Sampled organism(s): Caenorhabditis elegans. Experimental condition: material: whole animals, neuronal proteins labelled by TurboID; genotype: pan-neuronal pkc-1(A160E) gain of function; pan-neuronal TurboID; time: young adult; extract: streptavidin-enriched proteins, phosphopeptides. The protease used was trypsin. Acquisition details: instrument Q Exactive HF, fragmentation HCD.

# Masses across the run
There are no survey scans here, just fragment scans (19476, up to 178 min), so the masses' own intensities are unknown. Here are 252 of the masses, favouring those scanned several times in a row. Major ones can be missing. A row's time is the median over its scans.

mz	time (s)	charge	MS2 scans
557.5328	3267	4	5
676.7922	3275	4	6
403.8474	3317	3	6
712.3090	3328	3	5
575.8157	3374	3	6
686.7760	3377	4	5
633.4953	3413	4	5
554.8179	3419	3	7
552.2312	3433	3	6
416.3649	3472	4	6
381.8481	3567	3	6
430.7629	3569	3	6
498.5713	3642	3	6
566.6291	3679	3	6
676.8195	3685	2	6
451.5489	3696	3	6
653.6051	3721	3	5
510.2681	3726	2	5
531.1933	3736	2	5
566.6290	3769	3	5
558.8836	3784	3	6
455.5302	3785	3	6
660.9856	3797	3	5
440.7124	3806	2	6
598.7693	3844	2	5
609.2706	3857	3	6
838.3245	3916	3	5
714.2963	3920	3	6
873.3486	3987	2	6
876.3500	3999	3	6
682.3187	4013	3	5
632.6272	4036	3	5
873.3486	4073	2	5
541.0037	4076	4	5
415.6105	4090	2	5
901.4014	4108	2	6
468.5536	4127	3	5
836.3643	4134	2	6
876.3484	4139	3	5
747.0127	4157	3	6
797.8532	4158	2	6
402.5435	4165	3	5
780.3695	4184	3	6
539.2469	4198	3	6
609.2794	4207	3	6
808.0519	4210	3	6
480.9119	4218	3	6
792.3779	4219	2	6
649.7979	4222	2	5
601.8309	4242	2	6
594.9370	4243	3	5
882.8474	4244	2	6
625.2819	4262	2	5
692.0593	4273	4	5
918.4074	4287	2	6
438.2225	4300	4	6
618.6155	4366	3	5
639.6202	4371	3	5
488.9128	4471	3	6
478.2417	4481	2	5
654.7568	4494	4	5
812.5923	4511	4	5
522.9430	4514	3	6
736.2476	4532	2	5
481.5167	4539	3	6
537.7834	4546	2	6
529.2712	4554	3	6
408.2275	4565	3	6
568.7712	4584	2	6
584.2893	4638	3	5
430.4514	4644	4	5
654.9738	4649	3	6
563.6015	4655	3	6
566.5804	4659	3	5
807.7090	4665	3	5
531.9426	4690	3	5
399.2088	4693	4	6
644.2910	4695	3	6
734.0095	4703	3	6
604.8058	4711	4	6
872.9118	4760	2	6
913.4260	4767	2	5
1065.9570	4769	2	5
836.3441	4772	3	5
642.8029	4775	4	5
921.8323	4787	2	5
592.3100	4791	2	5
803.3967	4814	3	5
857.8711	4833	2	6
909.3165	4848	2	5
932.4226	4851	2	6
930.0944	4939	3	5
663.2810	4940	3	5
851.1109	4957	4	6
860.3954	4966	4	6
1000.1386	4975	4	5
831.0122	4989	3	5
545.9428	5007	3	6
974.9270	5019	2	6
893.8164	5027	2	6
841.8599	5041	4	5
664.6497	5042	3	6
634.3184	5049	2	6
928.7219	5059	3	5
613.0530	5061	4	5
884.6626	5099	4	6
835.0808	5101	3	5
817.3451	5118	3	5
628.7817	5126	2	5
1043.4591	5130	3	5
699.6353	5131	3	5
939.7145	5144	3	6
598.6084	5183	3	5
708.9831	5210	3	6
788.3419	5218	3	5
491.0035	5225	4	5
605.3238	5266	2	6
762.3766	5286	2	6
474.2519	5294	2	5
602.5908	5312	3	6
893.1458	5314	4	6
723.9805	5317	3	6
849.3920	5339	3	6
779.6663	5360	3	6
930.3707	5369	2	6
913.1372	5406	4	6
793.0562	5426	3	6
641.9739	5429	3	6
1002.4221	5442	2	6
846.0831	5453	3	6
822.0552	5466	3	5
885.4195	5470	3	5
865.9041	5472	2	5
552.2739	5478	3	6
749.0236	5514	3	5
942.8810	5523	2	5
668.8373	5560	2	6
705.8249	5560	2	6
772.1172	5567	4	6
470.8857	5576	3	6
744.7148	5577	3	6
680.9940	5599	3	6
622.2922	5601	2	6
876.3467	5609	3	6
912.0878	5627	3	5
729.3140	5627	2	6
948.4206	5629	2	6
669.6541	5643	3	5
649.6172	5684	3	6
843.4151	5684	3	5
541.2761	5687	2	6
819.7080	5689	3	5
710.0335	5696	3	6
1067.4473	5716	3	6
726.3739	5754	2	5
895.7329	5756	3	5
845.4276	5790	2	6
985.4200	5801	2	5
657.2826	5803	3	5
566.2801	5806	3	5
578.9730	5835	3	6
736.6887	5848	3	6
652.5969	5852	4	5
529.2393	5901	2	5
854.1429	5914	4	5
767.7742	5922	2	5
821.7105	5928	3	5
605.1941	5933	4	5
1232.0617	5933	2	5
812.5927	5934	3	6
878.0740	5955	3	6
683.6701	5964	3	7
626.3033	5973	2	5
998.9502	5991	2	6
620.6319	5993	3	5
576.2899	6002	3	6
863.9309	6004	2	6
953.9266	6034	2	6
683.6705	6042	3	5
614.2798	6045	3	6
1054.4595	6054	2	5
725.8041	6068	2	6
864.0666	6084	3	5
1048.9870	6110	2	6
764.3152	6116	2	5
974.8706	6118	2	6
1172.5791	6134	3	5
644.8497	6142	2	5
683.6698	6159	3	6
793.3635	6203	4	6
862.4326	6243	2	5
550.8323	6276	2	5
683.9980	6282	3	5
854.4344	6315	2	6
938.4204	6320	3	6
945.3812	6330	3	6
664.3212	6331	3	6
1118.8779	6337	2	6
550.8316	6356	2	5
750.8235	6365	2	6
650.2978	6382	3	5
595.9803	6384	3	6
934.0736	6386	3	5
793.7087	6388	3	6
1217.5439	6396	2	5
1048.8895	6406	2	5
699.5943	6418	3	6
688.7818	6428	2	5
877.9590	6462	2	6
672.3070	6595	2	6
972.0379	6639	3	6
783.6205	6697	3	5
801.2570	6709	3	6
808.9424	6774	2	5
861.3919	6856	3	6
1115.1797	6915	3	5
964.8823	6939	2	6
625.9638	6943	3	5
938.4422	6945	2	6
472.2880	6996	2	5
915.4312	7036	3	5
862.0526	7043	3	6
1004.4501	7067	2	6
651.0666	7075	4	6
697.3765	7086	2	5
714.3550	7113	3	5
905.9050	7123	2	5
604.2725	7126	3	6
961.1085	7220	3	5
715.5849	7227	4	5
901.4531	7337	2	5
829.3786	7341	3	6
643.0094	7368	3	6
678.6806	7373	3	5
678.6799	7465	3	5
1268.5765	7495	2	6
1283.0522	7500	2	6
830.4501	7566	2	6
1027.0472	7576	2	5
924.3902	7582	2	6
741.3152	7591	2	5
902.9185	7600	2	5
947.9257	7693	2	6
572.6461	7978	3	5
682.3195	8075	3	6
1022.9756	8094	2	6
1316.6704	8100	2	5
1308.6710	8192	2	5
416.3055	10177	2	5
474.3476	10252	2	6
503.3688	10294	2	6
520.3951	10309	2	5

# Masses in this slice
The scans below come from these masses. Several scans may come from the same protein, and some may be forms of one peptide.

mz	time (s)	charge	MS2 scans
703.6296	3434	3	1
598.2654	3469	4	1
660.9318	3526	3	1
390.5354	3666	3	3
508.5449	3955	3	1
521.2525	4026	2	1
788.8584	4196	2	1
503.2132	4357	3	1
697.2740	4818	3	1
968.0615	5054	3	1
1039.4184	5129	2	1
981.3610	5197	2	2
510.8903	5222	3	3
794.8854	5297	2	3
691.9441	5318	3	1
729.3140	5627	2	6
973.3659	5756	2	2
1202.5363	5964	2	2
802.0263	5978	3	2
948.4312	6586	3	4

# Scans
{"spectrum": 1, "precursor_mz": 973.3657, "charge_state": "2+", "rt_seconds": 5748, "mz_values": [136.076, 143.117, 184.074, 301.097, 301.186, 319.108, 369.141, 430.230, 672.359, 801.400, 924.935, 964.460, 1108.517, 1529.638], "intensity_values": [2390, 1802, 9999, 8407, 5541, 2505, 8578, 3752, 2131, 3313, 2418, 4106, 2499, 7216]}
Proposed sequence: ASC(cam)MS(ph)DSYYEIEEGPK
Estimated probability: 60%
Lower-ranked matches: ASC(cam)MSDS(ph)YYEIEEGPK (confidence 30%)
Positional isomers that this scan does not fully resolve.
From: Suppressor of activated egl-4 protein 1 (saeg-1, Q20733)
Marked peaks (best match):
* 301.186 = y3
* 430.230 = y4
* 672.359 = y6
* 801.400 = y7
* 964.460 = y8
* 319.108 = b3
* 1529.638 = y13-H3PO4
* 301.097 = b3-H2O
* 136.076 = imm Y

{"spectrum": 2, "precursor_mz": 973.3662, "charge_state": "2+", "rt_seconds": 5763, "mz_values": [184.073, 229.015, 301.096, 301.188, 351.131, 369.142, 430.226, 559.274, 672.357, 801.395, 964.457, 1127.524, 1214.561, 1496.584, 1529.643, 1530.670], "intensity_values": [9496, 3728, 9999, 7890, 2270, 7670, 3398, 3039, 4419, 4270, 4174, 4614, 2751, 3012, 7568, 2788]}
Proposed sequence: ASC(cam)MS(ph)DSYYEIEEGPK
Estimated probability: 98%
From: Suppressor of activated egl-4 protein 1 (saeg-1, Q20733)
Marked peaks:
* 301.188 = y3
* 430.226 = y4
* 559.274 = y5
* 672.357 = y6
* 801.395 = y7
* 964.457 = y8
* 1127.524 = y9
* 1214.561 = y10
* 1496.584 = y12
* 1529.643 = y13-H3PO4
* 301.096 = b3-H2O

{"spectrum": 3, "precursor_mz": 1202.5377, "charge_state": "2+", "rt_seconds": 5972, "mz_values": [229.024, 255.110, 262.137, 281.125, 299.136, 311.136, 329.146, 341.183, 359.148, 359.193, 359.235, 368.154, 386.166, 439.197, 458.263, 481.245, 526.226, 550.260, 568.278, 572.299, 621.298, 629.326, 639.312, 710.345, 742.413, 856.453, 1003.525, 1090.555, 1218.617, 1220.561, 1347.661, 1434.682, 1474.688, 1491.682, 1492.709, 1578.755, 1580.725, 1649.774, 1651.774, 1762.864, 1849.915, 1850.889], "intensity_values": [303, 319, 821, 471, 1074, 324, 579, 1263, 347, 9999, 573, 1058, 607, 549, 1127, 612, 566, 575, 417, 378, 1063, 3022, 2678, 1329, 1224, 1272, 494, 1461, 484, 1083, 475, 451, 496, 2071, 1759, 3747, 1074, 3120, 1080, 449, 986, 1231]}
Proposed sequence: ASS(ph)TQSLASGSEQSFNLGNVPDK
Estimated probability: 40%
Lower-ranked matches: AS(ph)STQSLASGSEQSFNLGNVPDK (confidence 30%); ASST(ph)QSLASGSEQSFNLGNVPDK (confidence 25%); ASSTQS(ph)LASGSEQSFNLGNVPDK (confidence 5%)
Positional isomers that this scan does not fully resolve.
From: Putative RNA-binding protein EEED8.10 (fbxl-3, Q09299)
Marked peaks (best match):
* 262.137 = y2
* 359.193 = y3
* 458.263 = y4
* 572.299 = y5
* 629.326 = y6
* 742.413 = y7
* 856.453 = y8
* 1003.525 = y9
* 1090.555 = y10
* 1218.617 = y11
* 1347.661 = y12
* 1434.682 = y13
* 1491.682 = y14
* 1578.755 = y15
* 1649.774 = y16
* 1762.864 = y17
* 1849.915 = y18
* 341.183 = y3-H2O
* 1474.688 = y14-NH3
* 329.146 = b4-H3PO4

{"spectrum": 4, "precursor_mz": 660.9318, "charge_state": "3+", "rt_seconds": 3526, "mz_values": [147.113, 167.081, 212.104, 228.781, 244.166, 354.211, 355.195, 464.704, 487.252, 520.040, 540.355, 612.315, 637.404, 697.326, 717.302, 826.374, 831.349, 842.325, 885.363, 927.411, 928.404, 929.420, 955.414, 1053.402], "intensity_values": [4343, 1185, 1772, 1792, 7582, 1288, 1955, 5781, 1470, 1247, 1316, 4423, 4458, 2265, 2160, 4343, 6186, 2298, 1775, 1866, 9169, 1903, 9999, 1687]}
Proposed sequence: INS(ph)RDEEEPNDDDQPK
Estimated probability: 99%
From: IWS1-like protein (F13B12.1, Q19375)
Marked peaks:
* 147.113 = y1
* 244.166 = y2
* 487.252 = y4
* 717.302 = y6
* 831.349 = y7
* 928.404 = y8
* 464.704 = y8²⁺
* 354.211 = y3-H2O
* 355.195 = y3-NH3
* 885.363 = y15-H3PO4²⁺
* 697.326 = b6-H3PO4
* 826.374 = b7-H3PO4
* 955.414 = b8-H3PO4
* 212.104 = int. PN

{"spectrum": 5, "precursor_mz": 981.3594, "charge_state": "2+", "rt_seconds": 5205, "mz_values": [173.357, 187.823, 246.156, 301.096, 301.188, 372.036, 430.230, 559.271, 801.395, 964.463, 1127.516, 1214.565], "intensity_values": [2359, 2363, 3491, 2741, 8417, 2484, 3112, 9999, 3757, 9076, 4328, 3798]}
Against scan 2, the neutral mass is about 15.99 Da heavier. The peaks in common include scan 2's y3, y4, y5, y7, y8, y9 and y10.
Proposed sequence: AS(ph)C(cam)M(ox)SDSYYEIEEGPK
Estimated probability: 80%
Lower-ranked matches: ASC(cam)M(ox)S(ph)DSYYEIEEGPK (confidence 15%)
Positional isomers that this scan does not fully resolve.
From: Suppressor of activated egl-4 protein 1 (saeg-1, Q20733)
Marked peaks (best match):
* 301.188 = y3
* 430.230 = y4
* 559.271 = y5
* 801.395 = y7
* 964.463 = y8
* 1127.516 = y9
* 1214.565 = y10
* 301.096 = b3-H3PO4

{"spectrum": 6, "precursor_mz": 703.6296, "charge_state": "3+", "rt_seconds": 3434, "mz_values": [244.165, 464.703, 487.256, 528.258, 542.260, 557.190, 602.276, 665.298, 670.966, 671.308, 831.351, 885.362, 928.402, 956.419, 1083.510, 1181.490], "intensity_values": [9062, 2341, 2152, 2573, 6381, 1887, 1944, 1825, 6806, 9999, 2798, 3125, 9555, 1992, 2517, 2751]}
Against scan 4, this peptide measures about 128.09 Da heavier. The peaks in common include that scan's y2, y4, y7, y8 and y8²⁺.
Proposed sequence: KINS(ph)RDEEEPNDDDQPK
Estimated probability: 90%
From: IWS1-like protein (F13B12.1, Q19375)
Marked peaks:
* 244.165 = y2
* 487.256 = y4
* 602.276 = y5
* 831.351 = y7
* 928.402 = y8
* 464.703 = y8²⁺
* 1181.490 = b9
* 885.362 = y15-H3PO4²⁺
* 1083.510 = b9-H3PO4
* 542.260 = b9-H3PO4²⁺
* 670.966 = precursor-H3PO4³⁺

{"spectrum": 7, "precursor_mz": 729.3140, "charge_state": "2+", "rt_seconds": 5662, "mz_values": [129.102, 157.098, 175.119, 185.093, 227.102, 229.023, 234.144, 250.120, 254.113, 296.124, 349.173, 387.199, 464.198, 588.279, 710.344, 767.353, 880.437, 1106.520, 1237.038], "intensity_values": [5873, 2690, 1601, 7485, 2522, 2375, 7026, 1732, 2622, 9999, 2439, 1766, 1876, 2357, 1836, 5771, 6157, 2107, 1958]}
Proposed sequence: SPS(ph)PELGFVDDSK
Estimated probability: 99%
From: ENTH domain-containing protein (rsd-3, Q18453)
Marked peaks:
* 234.144 = y2
* 349.173 = y3
* 464.198 = y4
* 710.344 = y6
* 767.353 = y7
* 880.437 = y8
* 1106.520 = y10
* 185.093 = b2
* 129.102 = y1-H2O
* 588.279 = y11-H3PO4²⁺
* 254.113 = b3-H3PO4
* 157.098 = a2
* 227.102 = int. PE

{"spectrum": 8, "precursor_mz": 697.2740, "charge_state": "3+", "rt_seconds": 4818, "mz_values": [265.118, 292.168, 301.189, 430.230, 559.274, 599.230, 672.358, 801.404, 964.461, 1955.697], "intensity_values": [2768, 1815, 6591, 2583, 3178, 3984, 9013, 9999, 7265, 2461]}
Proposed sequence: KASC(cam)M(ox)S(ph)DSYYEIEEGPK
Estimated probability: 30%
Lower-ranked matches: KASC(cam)M(ox)SDS(ph)YYEIEEGPK (confidence 30%); KAS(ph)C(cam)M(ox)SDSYYEIEEGPK (confidence 25%); KASC(cam)M(ox)SDSY(ph)YEIEEGPK (confidence 5%)
Positional isomers that this scan does not fully resolve.
From: Suppressor of activated egl-4 protein 1 (saeg-1, Q20733)
Marked peaks (best match):
* 301.189 = y3
* 430.230 = y4
* 559.274 = y5
* 672.358 = y6
* 801.404 = y7
* 964.461 = y8

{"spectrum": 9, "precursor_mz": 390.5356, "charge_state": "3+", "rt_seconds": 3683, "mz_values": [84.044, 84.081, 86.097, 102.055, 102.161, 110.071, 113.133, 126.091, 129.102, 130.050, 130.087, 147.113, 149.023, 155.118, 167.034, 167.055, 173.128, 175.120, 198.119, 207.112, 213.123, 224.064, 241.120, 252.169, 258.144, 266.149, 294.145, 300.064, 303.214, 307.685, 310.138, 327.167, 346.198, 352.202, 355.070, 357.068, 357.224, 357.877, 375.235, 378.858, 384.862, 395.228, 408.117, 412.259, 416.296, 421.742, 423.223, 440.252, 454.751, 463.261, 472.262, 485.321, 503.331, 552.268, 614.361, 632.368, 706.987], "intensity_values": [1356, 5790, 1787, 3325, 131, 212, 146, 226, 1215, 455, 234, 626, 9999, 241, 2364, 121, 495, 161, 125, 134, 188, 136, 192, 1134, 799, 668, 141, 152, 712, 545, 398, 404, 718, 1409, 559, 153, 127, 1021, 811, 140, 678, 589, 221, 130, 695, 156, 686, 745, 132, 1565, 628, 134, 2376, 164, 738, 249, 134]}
Proposed sequence: KES(ph)LESIRK
Estimated probability: 99%
From: Suppressor of activated egl-4 protein 1 (saeg-1, Q20733)
Marked peaks:
* 147.113 = y1
* 303.214 = y2
* 416.296 = y3
* 503.331 = y4
* 252.169 = y4²⁺
* 632.368 = y5
* 258.144 = b2
* 129.102 = y1-H2O
* 130.087 = y1-NH3
* 485.321 = y4-H2O
* 614.361 = y5-H2O
* 307.685 = y5-H2O²⁺
* 472.262 = y8-H3PO4²⁺
* 241.120 = b2-NH3
* 327.167 = b3-H3PO4
* 408.117 = b3-NH3
* 440.252 = b4-H3PO4
* 463.261 = b8-H3PO4²⁺
* 357.877 = precursor-H3PO4³⁺
* 384.862 = precursor-NH3³⁺
* 357.224 = int. SIR
* 84.044 = imm E-H2O
* 84.081 = imm K-NH3
* 86.097 = imm L/I
* 102.055 = imm E

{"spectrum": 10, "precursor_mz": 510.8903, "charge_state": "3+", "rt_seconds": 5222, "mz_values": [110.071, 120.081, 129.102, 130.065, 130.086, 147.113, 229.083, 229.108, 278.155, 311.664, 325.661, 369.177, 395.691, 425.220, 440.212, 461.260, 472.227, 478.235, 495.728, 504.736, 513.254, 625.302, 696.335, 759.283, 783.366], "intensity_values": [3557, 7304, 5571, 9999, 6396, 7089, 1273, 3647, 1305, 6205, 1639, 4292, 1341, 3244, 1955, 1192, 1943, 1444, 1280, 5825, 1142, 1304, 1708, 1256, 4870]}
Proposed sequence: RTWS(ph)HSAAEFMK
Estimated probability: 70%
Lower-ranked matches: RT(ph)WSHSAAEFMK (confidence 30%)
Positional isomers that this scan does not fully resolve.
From: Putative RNA-binding protein EEED8.10 (fbxl-3, Q09299)
Marked peaks (best match):
* 147.113 = y1
* 278.155 = y2
* 425.220 = y3
* 625.302 = y5
* 696.335 = y6
* 783.366 = y7
* 129.102 = y1-H2O
* 130.086 = y1-NH3
* 513.254 = b4-H3PO4
* 325.661 = b5-H3PO4²⁺
* 369.177 = b6-H3PO4²⁺
* 440.212 = b8-H3PO4²⁺
* 504.736 = b9-H3PO4²⁺
* 478.235 = precursor-H3PO4³⁺
* 110.071 = imm H
* 120.081 = imm F

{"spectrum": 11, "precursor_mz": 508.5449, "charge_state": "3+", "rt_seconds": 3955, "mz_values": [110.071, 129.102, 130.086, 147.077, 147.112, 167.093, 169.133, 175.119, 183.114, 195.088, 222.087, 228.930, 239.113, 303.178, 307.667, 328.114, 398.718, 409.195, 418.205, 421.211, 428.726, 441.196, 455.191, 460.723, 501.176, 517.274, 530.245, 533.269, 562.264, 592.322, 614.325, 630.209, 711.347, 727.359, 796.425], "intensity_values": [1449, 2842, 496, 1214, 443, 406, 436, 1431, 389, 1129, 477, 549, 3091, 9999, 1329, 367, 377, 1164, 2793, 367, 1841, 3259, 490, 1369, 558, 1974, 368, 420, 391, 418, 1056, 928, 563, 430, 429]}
Proposed sequence: THM(ox)DELS(ph)PVDQR
Estimated probability: 99%
From: NAD(+) hydrolase tir-1 (tir-1, Q86DA5)
Marked peaks:
* 175.119 = y1
* 303.178 = y2
* 418.205 = y3
* 517.274 = y4
* 614.325 = y5
* 307.667 = y5²⁺
* 239.113 = b2
* 501.176 = b4
* 796.425 = y7-H3PO4
* 398.718 = y7-H3PO4²⁺
* 455.191 = b8-H3PO4²⁺
* 110.071 = imm H

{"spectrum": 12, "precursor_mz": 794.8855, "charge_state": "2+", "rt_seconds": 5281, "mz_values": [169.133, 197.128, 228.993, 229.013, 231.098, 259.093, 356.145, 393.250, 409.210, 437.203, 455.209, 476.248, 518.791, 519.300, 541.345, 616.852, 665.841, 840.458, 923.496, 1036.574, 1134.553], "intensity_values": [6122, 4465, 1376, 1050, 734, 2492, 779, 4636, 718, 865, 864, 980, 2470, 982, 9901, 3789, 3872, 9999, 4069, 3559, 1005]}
Proposed sequence: EEPVLT(ph)PSDPAVVR
Estimated probability: 90%
From: Protein kinase C-like 1B (pkc-1, P34885)
Marked peaks:
* 541.345 = y5
* 840.458 = y8
* 1134.553 = y10
* 665.841 = y12²⁺
* 259.093 = b2
* 356.145 = b3
* 455.209 = b4
* 923.496 = y9-H3PO4
* 1036.574 = y10-H3PO4
* 518.791 = y10-H3PO4²⁺
* 616.852 = y12-H3PO4²⁺
* 437.203 = b4-H2O
* 231.098 = a2
* 169.133 = int. PV-CO
* 197.128 = int. PV

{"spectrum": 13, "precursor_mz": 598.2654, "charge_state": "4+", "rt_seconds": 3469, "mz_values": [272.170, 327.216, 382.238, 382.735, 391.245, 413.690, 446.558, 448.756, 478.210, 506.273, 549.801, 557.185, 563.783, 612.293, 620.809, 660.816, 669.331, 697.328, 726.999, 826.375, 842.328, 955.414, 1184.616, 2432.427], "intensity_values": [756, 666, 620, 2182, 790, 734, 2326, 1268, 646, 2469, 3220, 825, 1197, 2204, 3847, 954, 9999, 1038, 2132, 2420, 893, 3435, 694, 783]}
Proposed sequence: INS(ph)RDEEEPNDDDQPKRPR
Estimated probability: 99%
From: IWS1-like protein (F13B12.1, Q19375)
Marked peaks:
* 272.170 = y2
* 327.216 = y5²⁺
* 391.245 = y6²⁺
* 448.756 = y7²⁺
* 506.273 = y8²⁺
* 563.783 = y9²⁺
* 620.809 = y10²⁺
* 669.331 = y11²⁺
* 446.558 = y11³⁺
* 382.735 = y6-NH3²⁺
* 612.293 = y10-NH3²⁺
* 660.816 = y11-NH3²⁺
* 697.328 = b6-H3PO4
* 826.375 = b7-H3PO4
* 413.690 = b7-H3PO4²⁺
* 955.414 = b8-H3PO4
* 478.210 = b8-H3PO4²⁺
* 557.185 = int. PNDDD

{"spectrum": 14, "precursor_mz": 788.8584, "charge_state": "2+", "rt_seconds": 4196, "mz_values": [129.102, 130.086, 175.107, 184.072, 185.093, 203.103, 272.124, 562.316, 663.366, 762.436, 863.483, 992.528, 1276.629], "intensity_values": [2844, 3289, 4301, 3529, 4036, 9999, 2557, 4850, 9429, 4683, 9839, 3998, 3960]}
Proposed sequence: TTS(ph)SQETVTSASGLK
Estimated probability: 75%
Lower-ranked matches: TTSS(ph)QETVTSASGLK (confidence 20%)
Positional isomers that this scan does not fully resolve.
From: Remorin_C domain-containing protein (hpo-32, P91017)
Marked peaks (best match):
* 562.316 = y6
* 663.366 = y7
* 762.436 = y8
* 863.483 = y9
* 992.528 = y10
* 203.103 = b2
* 129.102 = y1-H2O
* 130.086 = y1-NH3
* 1276.629 = y13-H3PO4
* 185.093 = b2-H2O
* 272.124 = b3-H3PO4
* 175.107 = a2

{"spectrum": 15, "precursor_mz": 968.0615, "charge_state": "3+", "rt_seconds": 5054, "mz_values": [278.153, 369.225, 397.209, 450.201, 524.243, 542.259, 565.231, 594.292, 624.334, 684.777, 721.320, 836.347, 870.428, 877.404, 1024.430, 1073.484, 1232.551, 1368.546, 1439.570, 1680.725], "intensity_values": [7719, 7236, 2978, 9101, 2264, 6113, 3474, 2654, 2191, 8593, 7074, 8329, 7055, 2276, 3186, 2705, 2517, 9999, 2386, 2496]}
Proposed sequence: S(ph)ANSSLPVAEQSPDAPSC(cam)STN(deam)GVDGDMK
Estimated probability: 90%
From: Suppressor of activated egl-4 protein 1 (saeg-1, Q20733)
Marked peaks:
* 278.153 = y2
* 450.201 = y4
* 565.231 = y5
* 721.320 = y7
* 1024.430 = y10
* 1368.546 = y13
* 684.777 = y13²⁺
* 1439.570 = y14
* 836.347 = b8
* 542.259 = b6-H3PO4
* 397.209 = int. PVAE

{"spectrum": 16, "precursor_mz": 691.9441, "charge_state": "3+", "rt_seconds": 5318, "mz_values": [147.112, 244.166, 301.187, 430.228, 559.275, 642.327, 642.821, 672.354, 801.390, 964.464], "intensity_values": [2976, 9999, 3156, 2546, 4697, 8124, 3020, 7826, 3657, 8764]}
Proposed sequence: KASC(cam)MS(ph)DSYYEIEEGPK
Estimated probability: 40%
Lower-ranked matches: KASC(cam)MSDS(ph)YYEIEEGPK (confidence 30%); KAS(ph)C(cam)MSDSYYEIEEGPK (confidence 25%)
Positional isomers that this scan does not fully resolve.
From: Suppressor of activated egl-4 protein 1 (saeg-1, Q20733)
Marked peaks (best match):
* 147.112 = y1
* 244.166 = y2
* 301.187 = y3
* 430.228 = y4
* 559.275 = y5
* 672.354 = y6
* 801.390 = y7
* 964.464 = y8

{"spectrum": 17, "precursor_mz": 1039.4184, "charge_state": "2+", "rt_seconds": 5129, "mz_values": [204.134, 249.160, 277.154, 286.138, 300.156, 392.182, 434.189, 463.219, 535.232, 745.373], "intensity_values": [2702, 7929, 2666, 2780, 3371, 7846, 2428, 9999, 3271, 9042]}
Proposed sequence: YIDAVC(cam)GEEES(ph)PITDDGK
Estimated probability: 90%
From: Putative RNA-binding protein EEED8.10 (fbxl-3, Q09299)
Marked peaks:
* 204.134 = y2
* 434.189 = y4
* 535.232 = y5
* 745.373 = y7
* 277.154 = b2
* 392.182 = b3
* 463.219 = b4
* 249.160 = a2
* 286.138 = int. DAV
* 300.156 = int. IDA

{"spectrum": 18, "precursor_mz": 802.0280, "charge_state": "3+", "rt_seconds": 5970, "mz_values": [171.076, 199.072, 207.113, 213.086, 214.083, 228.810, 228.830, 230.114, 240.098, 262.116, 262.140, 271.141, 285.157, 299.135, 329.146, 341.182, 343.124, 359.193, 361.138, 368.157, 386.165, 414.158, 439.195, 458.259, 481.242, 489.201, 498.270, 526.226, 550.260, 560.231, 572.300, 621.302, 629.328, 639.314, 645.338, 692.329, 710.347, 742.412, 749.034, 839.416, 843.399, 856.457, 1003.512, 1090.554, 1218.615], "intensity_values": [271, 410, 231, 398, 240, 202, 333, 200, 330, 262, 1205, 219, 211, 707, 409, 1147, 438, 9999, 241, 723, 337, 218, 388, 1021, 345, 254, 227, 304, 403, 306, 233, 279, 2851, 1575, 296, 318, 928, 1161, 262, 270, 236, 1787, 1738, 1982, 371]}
Proposed sequence: ASSTQS(ph)LASGSEQSFNLGNVPDK
Estimated probability: 20%
Lower-ranked matches: ASS(ph)TQSLASGSEQSFNLGNVPDK (confidence 15%); ASSTQSLAS(ph)GSEQSFNLGNVPDK (confidence 15%); AS(ph)STQSLASGSEQSFNLGNVPDK (confidence 15%)
Positional isomers that this scan does not fully resolve.
From: Putative RNA-binding protein EEED8.10 (fbxl-3, Q09299), if the peptide is right
Marked peaks (best match):
* 262.140 = y2
* 359.193 = y3
* 458.259 = y4
* 572.300 = y5
* 629.328 = y6
* 742.412 = y7
* 856.457 = y8
* 1003.512 = y9
* 1090.554 = y10
* 1218.615 = y11
* 341.182 = y3-H2O
* 839.416 = y8-NH3
* 329.146 = b4-H2O
* 213.086 = int. PD
* 230.114 = int. TQ
* 271.141 = int. GNV
* 285.157 = int. NLG
* 361.138 = int. SGSE

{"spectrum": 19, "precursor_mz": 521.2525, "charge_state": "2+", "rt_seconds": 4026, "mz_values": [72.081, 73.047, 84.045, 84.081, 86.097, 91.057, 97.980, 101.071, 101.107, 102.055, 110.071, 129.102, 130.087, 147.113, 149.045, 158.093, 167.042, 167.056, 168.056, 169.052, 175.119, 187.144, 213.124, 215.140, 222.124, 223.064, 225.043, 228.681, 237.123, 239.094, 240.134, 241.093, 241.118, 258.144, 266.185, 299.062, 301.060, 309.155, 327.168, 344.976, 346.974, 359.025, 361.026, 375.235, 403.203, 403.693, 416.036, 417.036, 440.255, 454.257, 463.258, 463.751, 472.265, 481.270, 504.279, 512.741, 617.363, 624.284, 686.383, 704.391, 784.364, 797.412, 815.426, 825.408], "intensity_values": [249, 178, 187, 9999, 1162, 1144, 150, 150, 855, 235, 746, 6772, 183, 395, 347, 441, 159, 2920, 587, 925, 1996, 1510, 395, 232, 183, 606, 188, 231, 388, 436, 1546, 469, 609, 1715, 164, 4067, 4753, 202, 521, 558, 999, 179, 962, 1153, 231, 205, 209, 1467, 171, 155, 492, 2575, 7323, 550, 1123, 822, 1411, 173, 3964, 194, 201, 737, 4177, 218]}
Compared with scan 9, this peptide measures about 128.09 Da lighter. The peaks in common include that scan's b2. Moved by the same mass: that scan's y2 to 175.119 (y1 here), y4 to 375.235 (y3 here), y5 to 504.279 (y4 here).
Proposed sequence: KES(ph)LESIR
Estimated probability: 99%
From: Suppressor of activated egl-4 protein 1 (saeg-1, Q20733)
Marked peaks:
* 175.119 = y1
* 375.235 = y3
* 504.279 = y4
* 617.363 = y5
* 784.364 = y6
* 258.144 = b2
* 158.093 = y1-NH3
* 686.383 = y6-H3PO4
* 815.426 = y7-H3PO4
* 240.134 = b2-H2O
* 241.118 = b2-NH3
* 327.168 = b3-H3PO4
* 440.255 = b4-H3PO4
* 101.107 = a1
* 472.265 = precursor-H3PO4²⁺
* 512.741 = precursor-NH3²⁺
* 84.045 = imm E-H2O
* 84.081 = imm K-NH3
* 86.097 = imm L/I
* 102.055 = imm E

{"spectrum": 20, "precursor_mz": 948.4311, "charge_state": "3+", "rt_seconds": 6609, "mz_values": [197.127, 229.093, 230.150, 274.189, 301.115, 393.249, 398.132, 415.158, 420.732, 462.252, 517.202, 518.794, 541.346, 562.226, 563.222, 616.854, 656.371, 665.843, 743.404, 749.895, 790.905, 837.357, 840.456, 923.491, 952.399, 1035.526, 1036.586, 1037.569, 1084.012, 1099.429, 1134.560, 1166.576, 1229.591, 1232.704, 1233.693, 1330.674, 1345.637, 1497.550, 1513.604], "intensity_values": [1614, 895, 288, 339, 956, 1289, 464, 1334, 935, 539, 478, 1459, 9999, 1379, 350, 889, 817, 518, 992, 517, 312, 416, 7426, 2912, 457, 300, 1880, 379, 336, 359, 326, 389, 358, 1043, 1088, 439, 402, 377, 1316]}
Compared with scan 12, the neutral mass is about 1254.52 Da heavier. Recurring here: scan 12's y5, y8, y10 and y12²⁺. Moved by the same mass: scan 12's b2 to 1513.604 (b13 here).
Proposed sequence: DANNFDSDFTKEEPVLT(ph)PSDPAVVR
Estimated probability: 99%
From: Protein kinase C-like 1B (pkc-1, P34885)
Marked peaks:
* 274.189 = y2
* 541.346 = y5
* 656.371 = y6
* 743.404 = y7
* 840.456 = y8
* 420.732 = y8²⁺
* 1134.560 = y10
* 1330.674 = y12
* 665.843 = y12²⁺
* 1084.012 = y19²⁺
* 301.115 = b3
* 415.158 = b4
* 562.226 = b5
* 1513.604 = b13
* 923.491 = y9-H3PO4
* 462.252 = y9-H3PO4²⁺
* 1036.586 = y10-H3PO4
* 518.794 = y10-H3PO4²⁺
* 1232.704 = y12-H3PO4
* 616.854 = y12-H3PO4²⁺
* 398.132 = b4-NH3
* 197.127 = int. PV
* 229.093 = int. NN
* 230.150 = int. TK

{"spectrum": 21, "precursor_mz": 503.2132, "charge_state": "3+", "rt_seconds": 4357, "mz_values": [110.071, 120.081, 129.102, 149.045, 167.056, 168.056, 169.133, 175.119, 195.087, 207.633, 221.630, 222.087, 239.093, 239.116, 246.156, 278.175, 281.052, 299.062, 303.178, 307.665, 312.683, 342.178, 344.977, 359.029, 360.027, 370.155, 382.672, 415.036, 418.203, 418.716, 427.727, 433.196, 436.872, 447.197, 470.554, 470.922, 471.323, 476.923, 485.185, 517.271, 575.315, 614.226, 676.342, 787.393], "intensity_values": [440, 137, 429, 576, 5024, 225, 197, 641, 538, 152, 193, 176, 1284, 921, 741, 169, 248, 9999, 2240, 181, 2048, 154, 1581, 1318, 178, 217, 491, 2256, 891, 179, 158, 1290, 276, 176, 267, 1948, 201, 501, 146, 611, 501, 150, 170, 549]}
Against scan 11, this peptide measures about 16.00 Da lighter. Shared peaks include scan 11's b2, y1, y2, y3, y4 and y5²⁺. Shifted by that mass: scan 11's b4 to 485.185.
Proposed sequence: THMDELS(ph)PVDQR
Estimated probability: 99%
From: NAD(+) hydrolase tir-1 (tir-1, Q86DA5)
Marked peaks:
* 175.119 = y1
* 303.178 = y2
* 418.203 = y3
* 517.271 = y4
* 307.665 = y5²⁺
* 239.116 = b2
* 370.155 = b3
* 485.185 = b4
* 614.226 = b5
* 342.178 = y6-H3PO4²⁺
* 447.197 = b8-H3PO4²⁺
* 470.554 = precursor-H3PO4³⁺
* 110.071 = imm H

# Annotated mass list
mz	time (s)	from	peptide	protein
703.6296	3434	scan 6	KINS(ph)RDEEEPNDDDQPK	F13B12.1
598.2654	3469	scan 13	INS(ph)RDEEEPNDDDQPKRPR	F13B12.1
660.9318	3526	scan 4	INS(ph)RDEEEPNDDDQPK	F13B12.1
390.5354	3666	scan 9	KES(ph)LESIRK	saeg-1
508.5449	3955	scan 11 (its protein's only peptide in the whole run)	THM(ox)DELS(ph)PVDQR	tir-1 (rests on one peptide)
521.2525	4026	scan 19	KES(ph)LESIR	saeg-1
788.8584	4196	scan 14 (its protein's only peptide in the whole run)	TTS(ph)SQETVTSASGLK (site uncertain)	hpo-32 (rests on one peptide)
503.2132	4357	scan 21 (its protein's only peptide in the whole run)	THMDELS(ph)PVDQR	tir-1 (rests on one peptide)
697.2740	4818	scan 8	KASC(cam)M(ox)S(ph)DSYYEIEEGPK (site uncertain)	saeg-1
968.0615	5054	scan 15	S(ph)ANSSLPVAEQSPDAPSC(cam)STN(deam)GVDGDMK	saeg-1
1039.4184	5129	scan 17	YIDAVC(cam)GEEES(ph)PITDDGK	fbxl-3
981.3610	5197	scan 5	AS(ph)C(cam)M(ox)SDSYYEIEEGPK (site uncertain)	saeg-1
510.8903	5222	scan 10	RTWS(ph)HSAAEFMK (site uncertain)	fbxl-3
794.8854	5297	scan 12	EEPVLT(ph)PSDPAVVR	pkc-1
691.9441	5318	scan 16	KASC(cam)MS(ph)DSYYEIEEGPK (site uncertain)	saeg-1
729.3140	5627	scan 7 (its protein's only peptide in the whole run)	SPS(ph)PELGFVDDSK	rsd-3 (rests on one peptide)
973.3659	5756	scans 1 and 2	ASC(cam)MS(ph)DSYYEIEEGPK	saeg-1
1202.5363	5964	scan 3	ASS(ph)TQSLASGSEQSFNLGNVPDK (site uncertain)	fbxl-3
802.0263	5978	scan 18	ASSTQS(ph)LASGSEQSFNLGNVPDK (only a guess)	fbxl-3, if the peptide is right
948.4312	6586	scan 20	DANNFDSDFTKEEPVLT(ph)PSDPAVVR	pkc-1

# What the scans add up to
- Scans 1, 2, 5, 8, 9, 15, 16 and 19: 5 peptides of Suppressor of activated egl-4 protein 1 (saeg-1, Q20733). These scans cover residues 334-361 and 421-445 of its 900 residues.
- Scans 3, 10 and 17: 3 peptides of Putative RNA-binding protein EEED8.10 (fbxl-3, Q09299). These scans cover residues 64-75, 226-248 and 704-721 of its 738 residues. Scan 18 may belong here too.
- Scans 4, 6 and 13: 3 peptides of IWS1-like protein (F13B12.1, Q19375). These scans cover residues 401-420 of its 511 residues.
- Scans 12 and 20: 2 peptides of Protein kinase C-like 1B (pkc-1, P34885). These scans cover residues 664-688 of its 707 residues.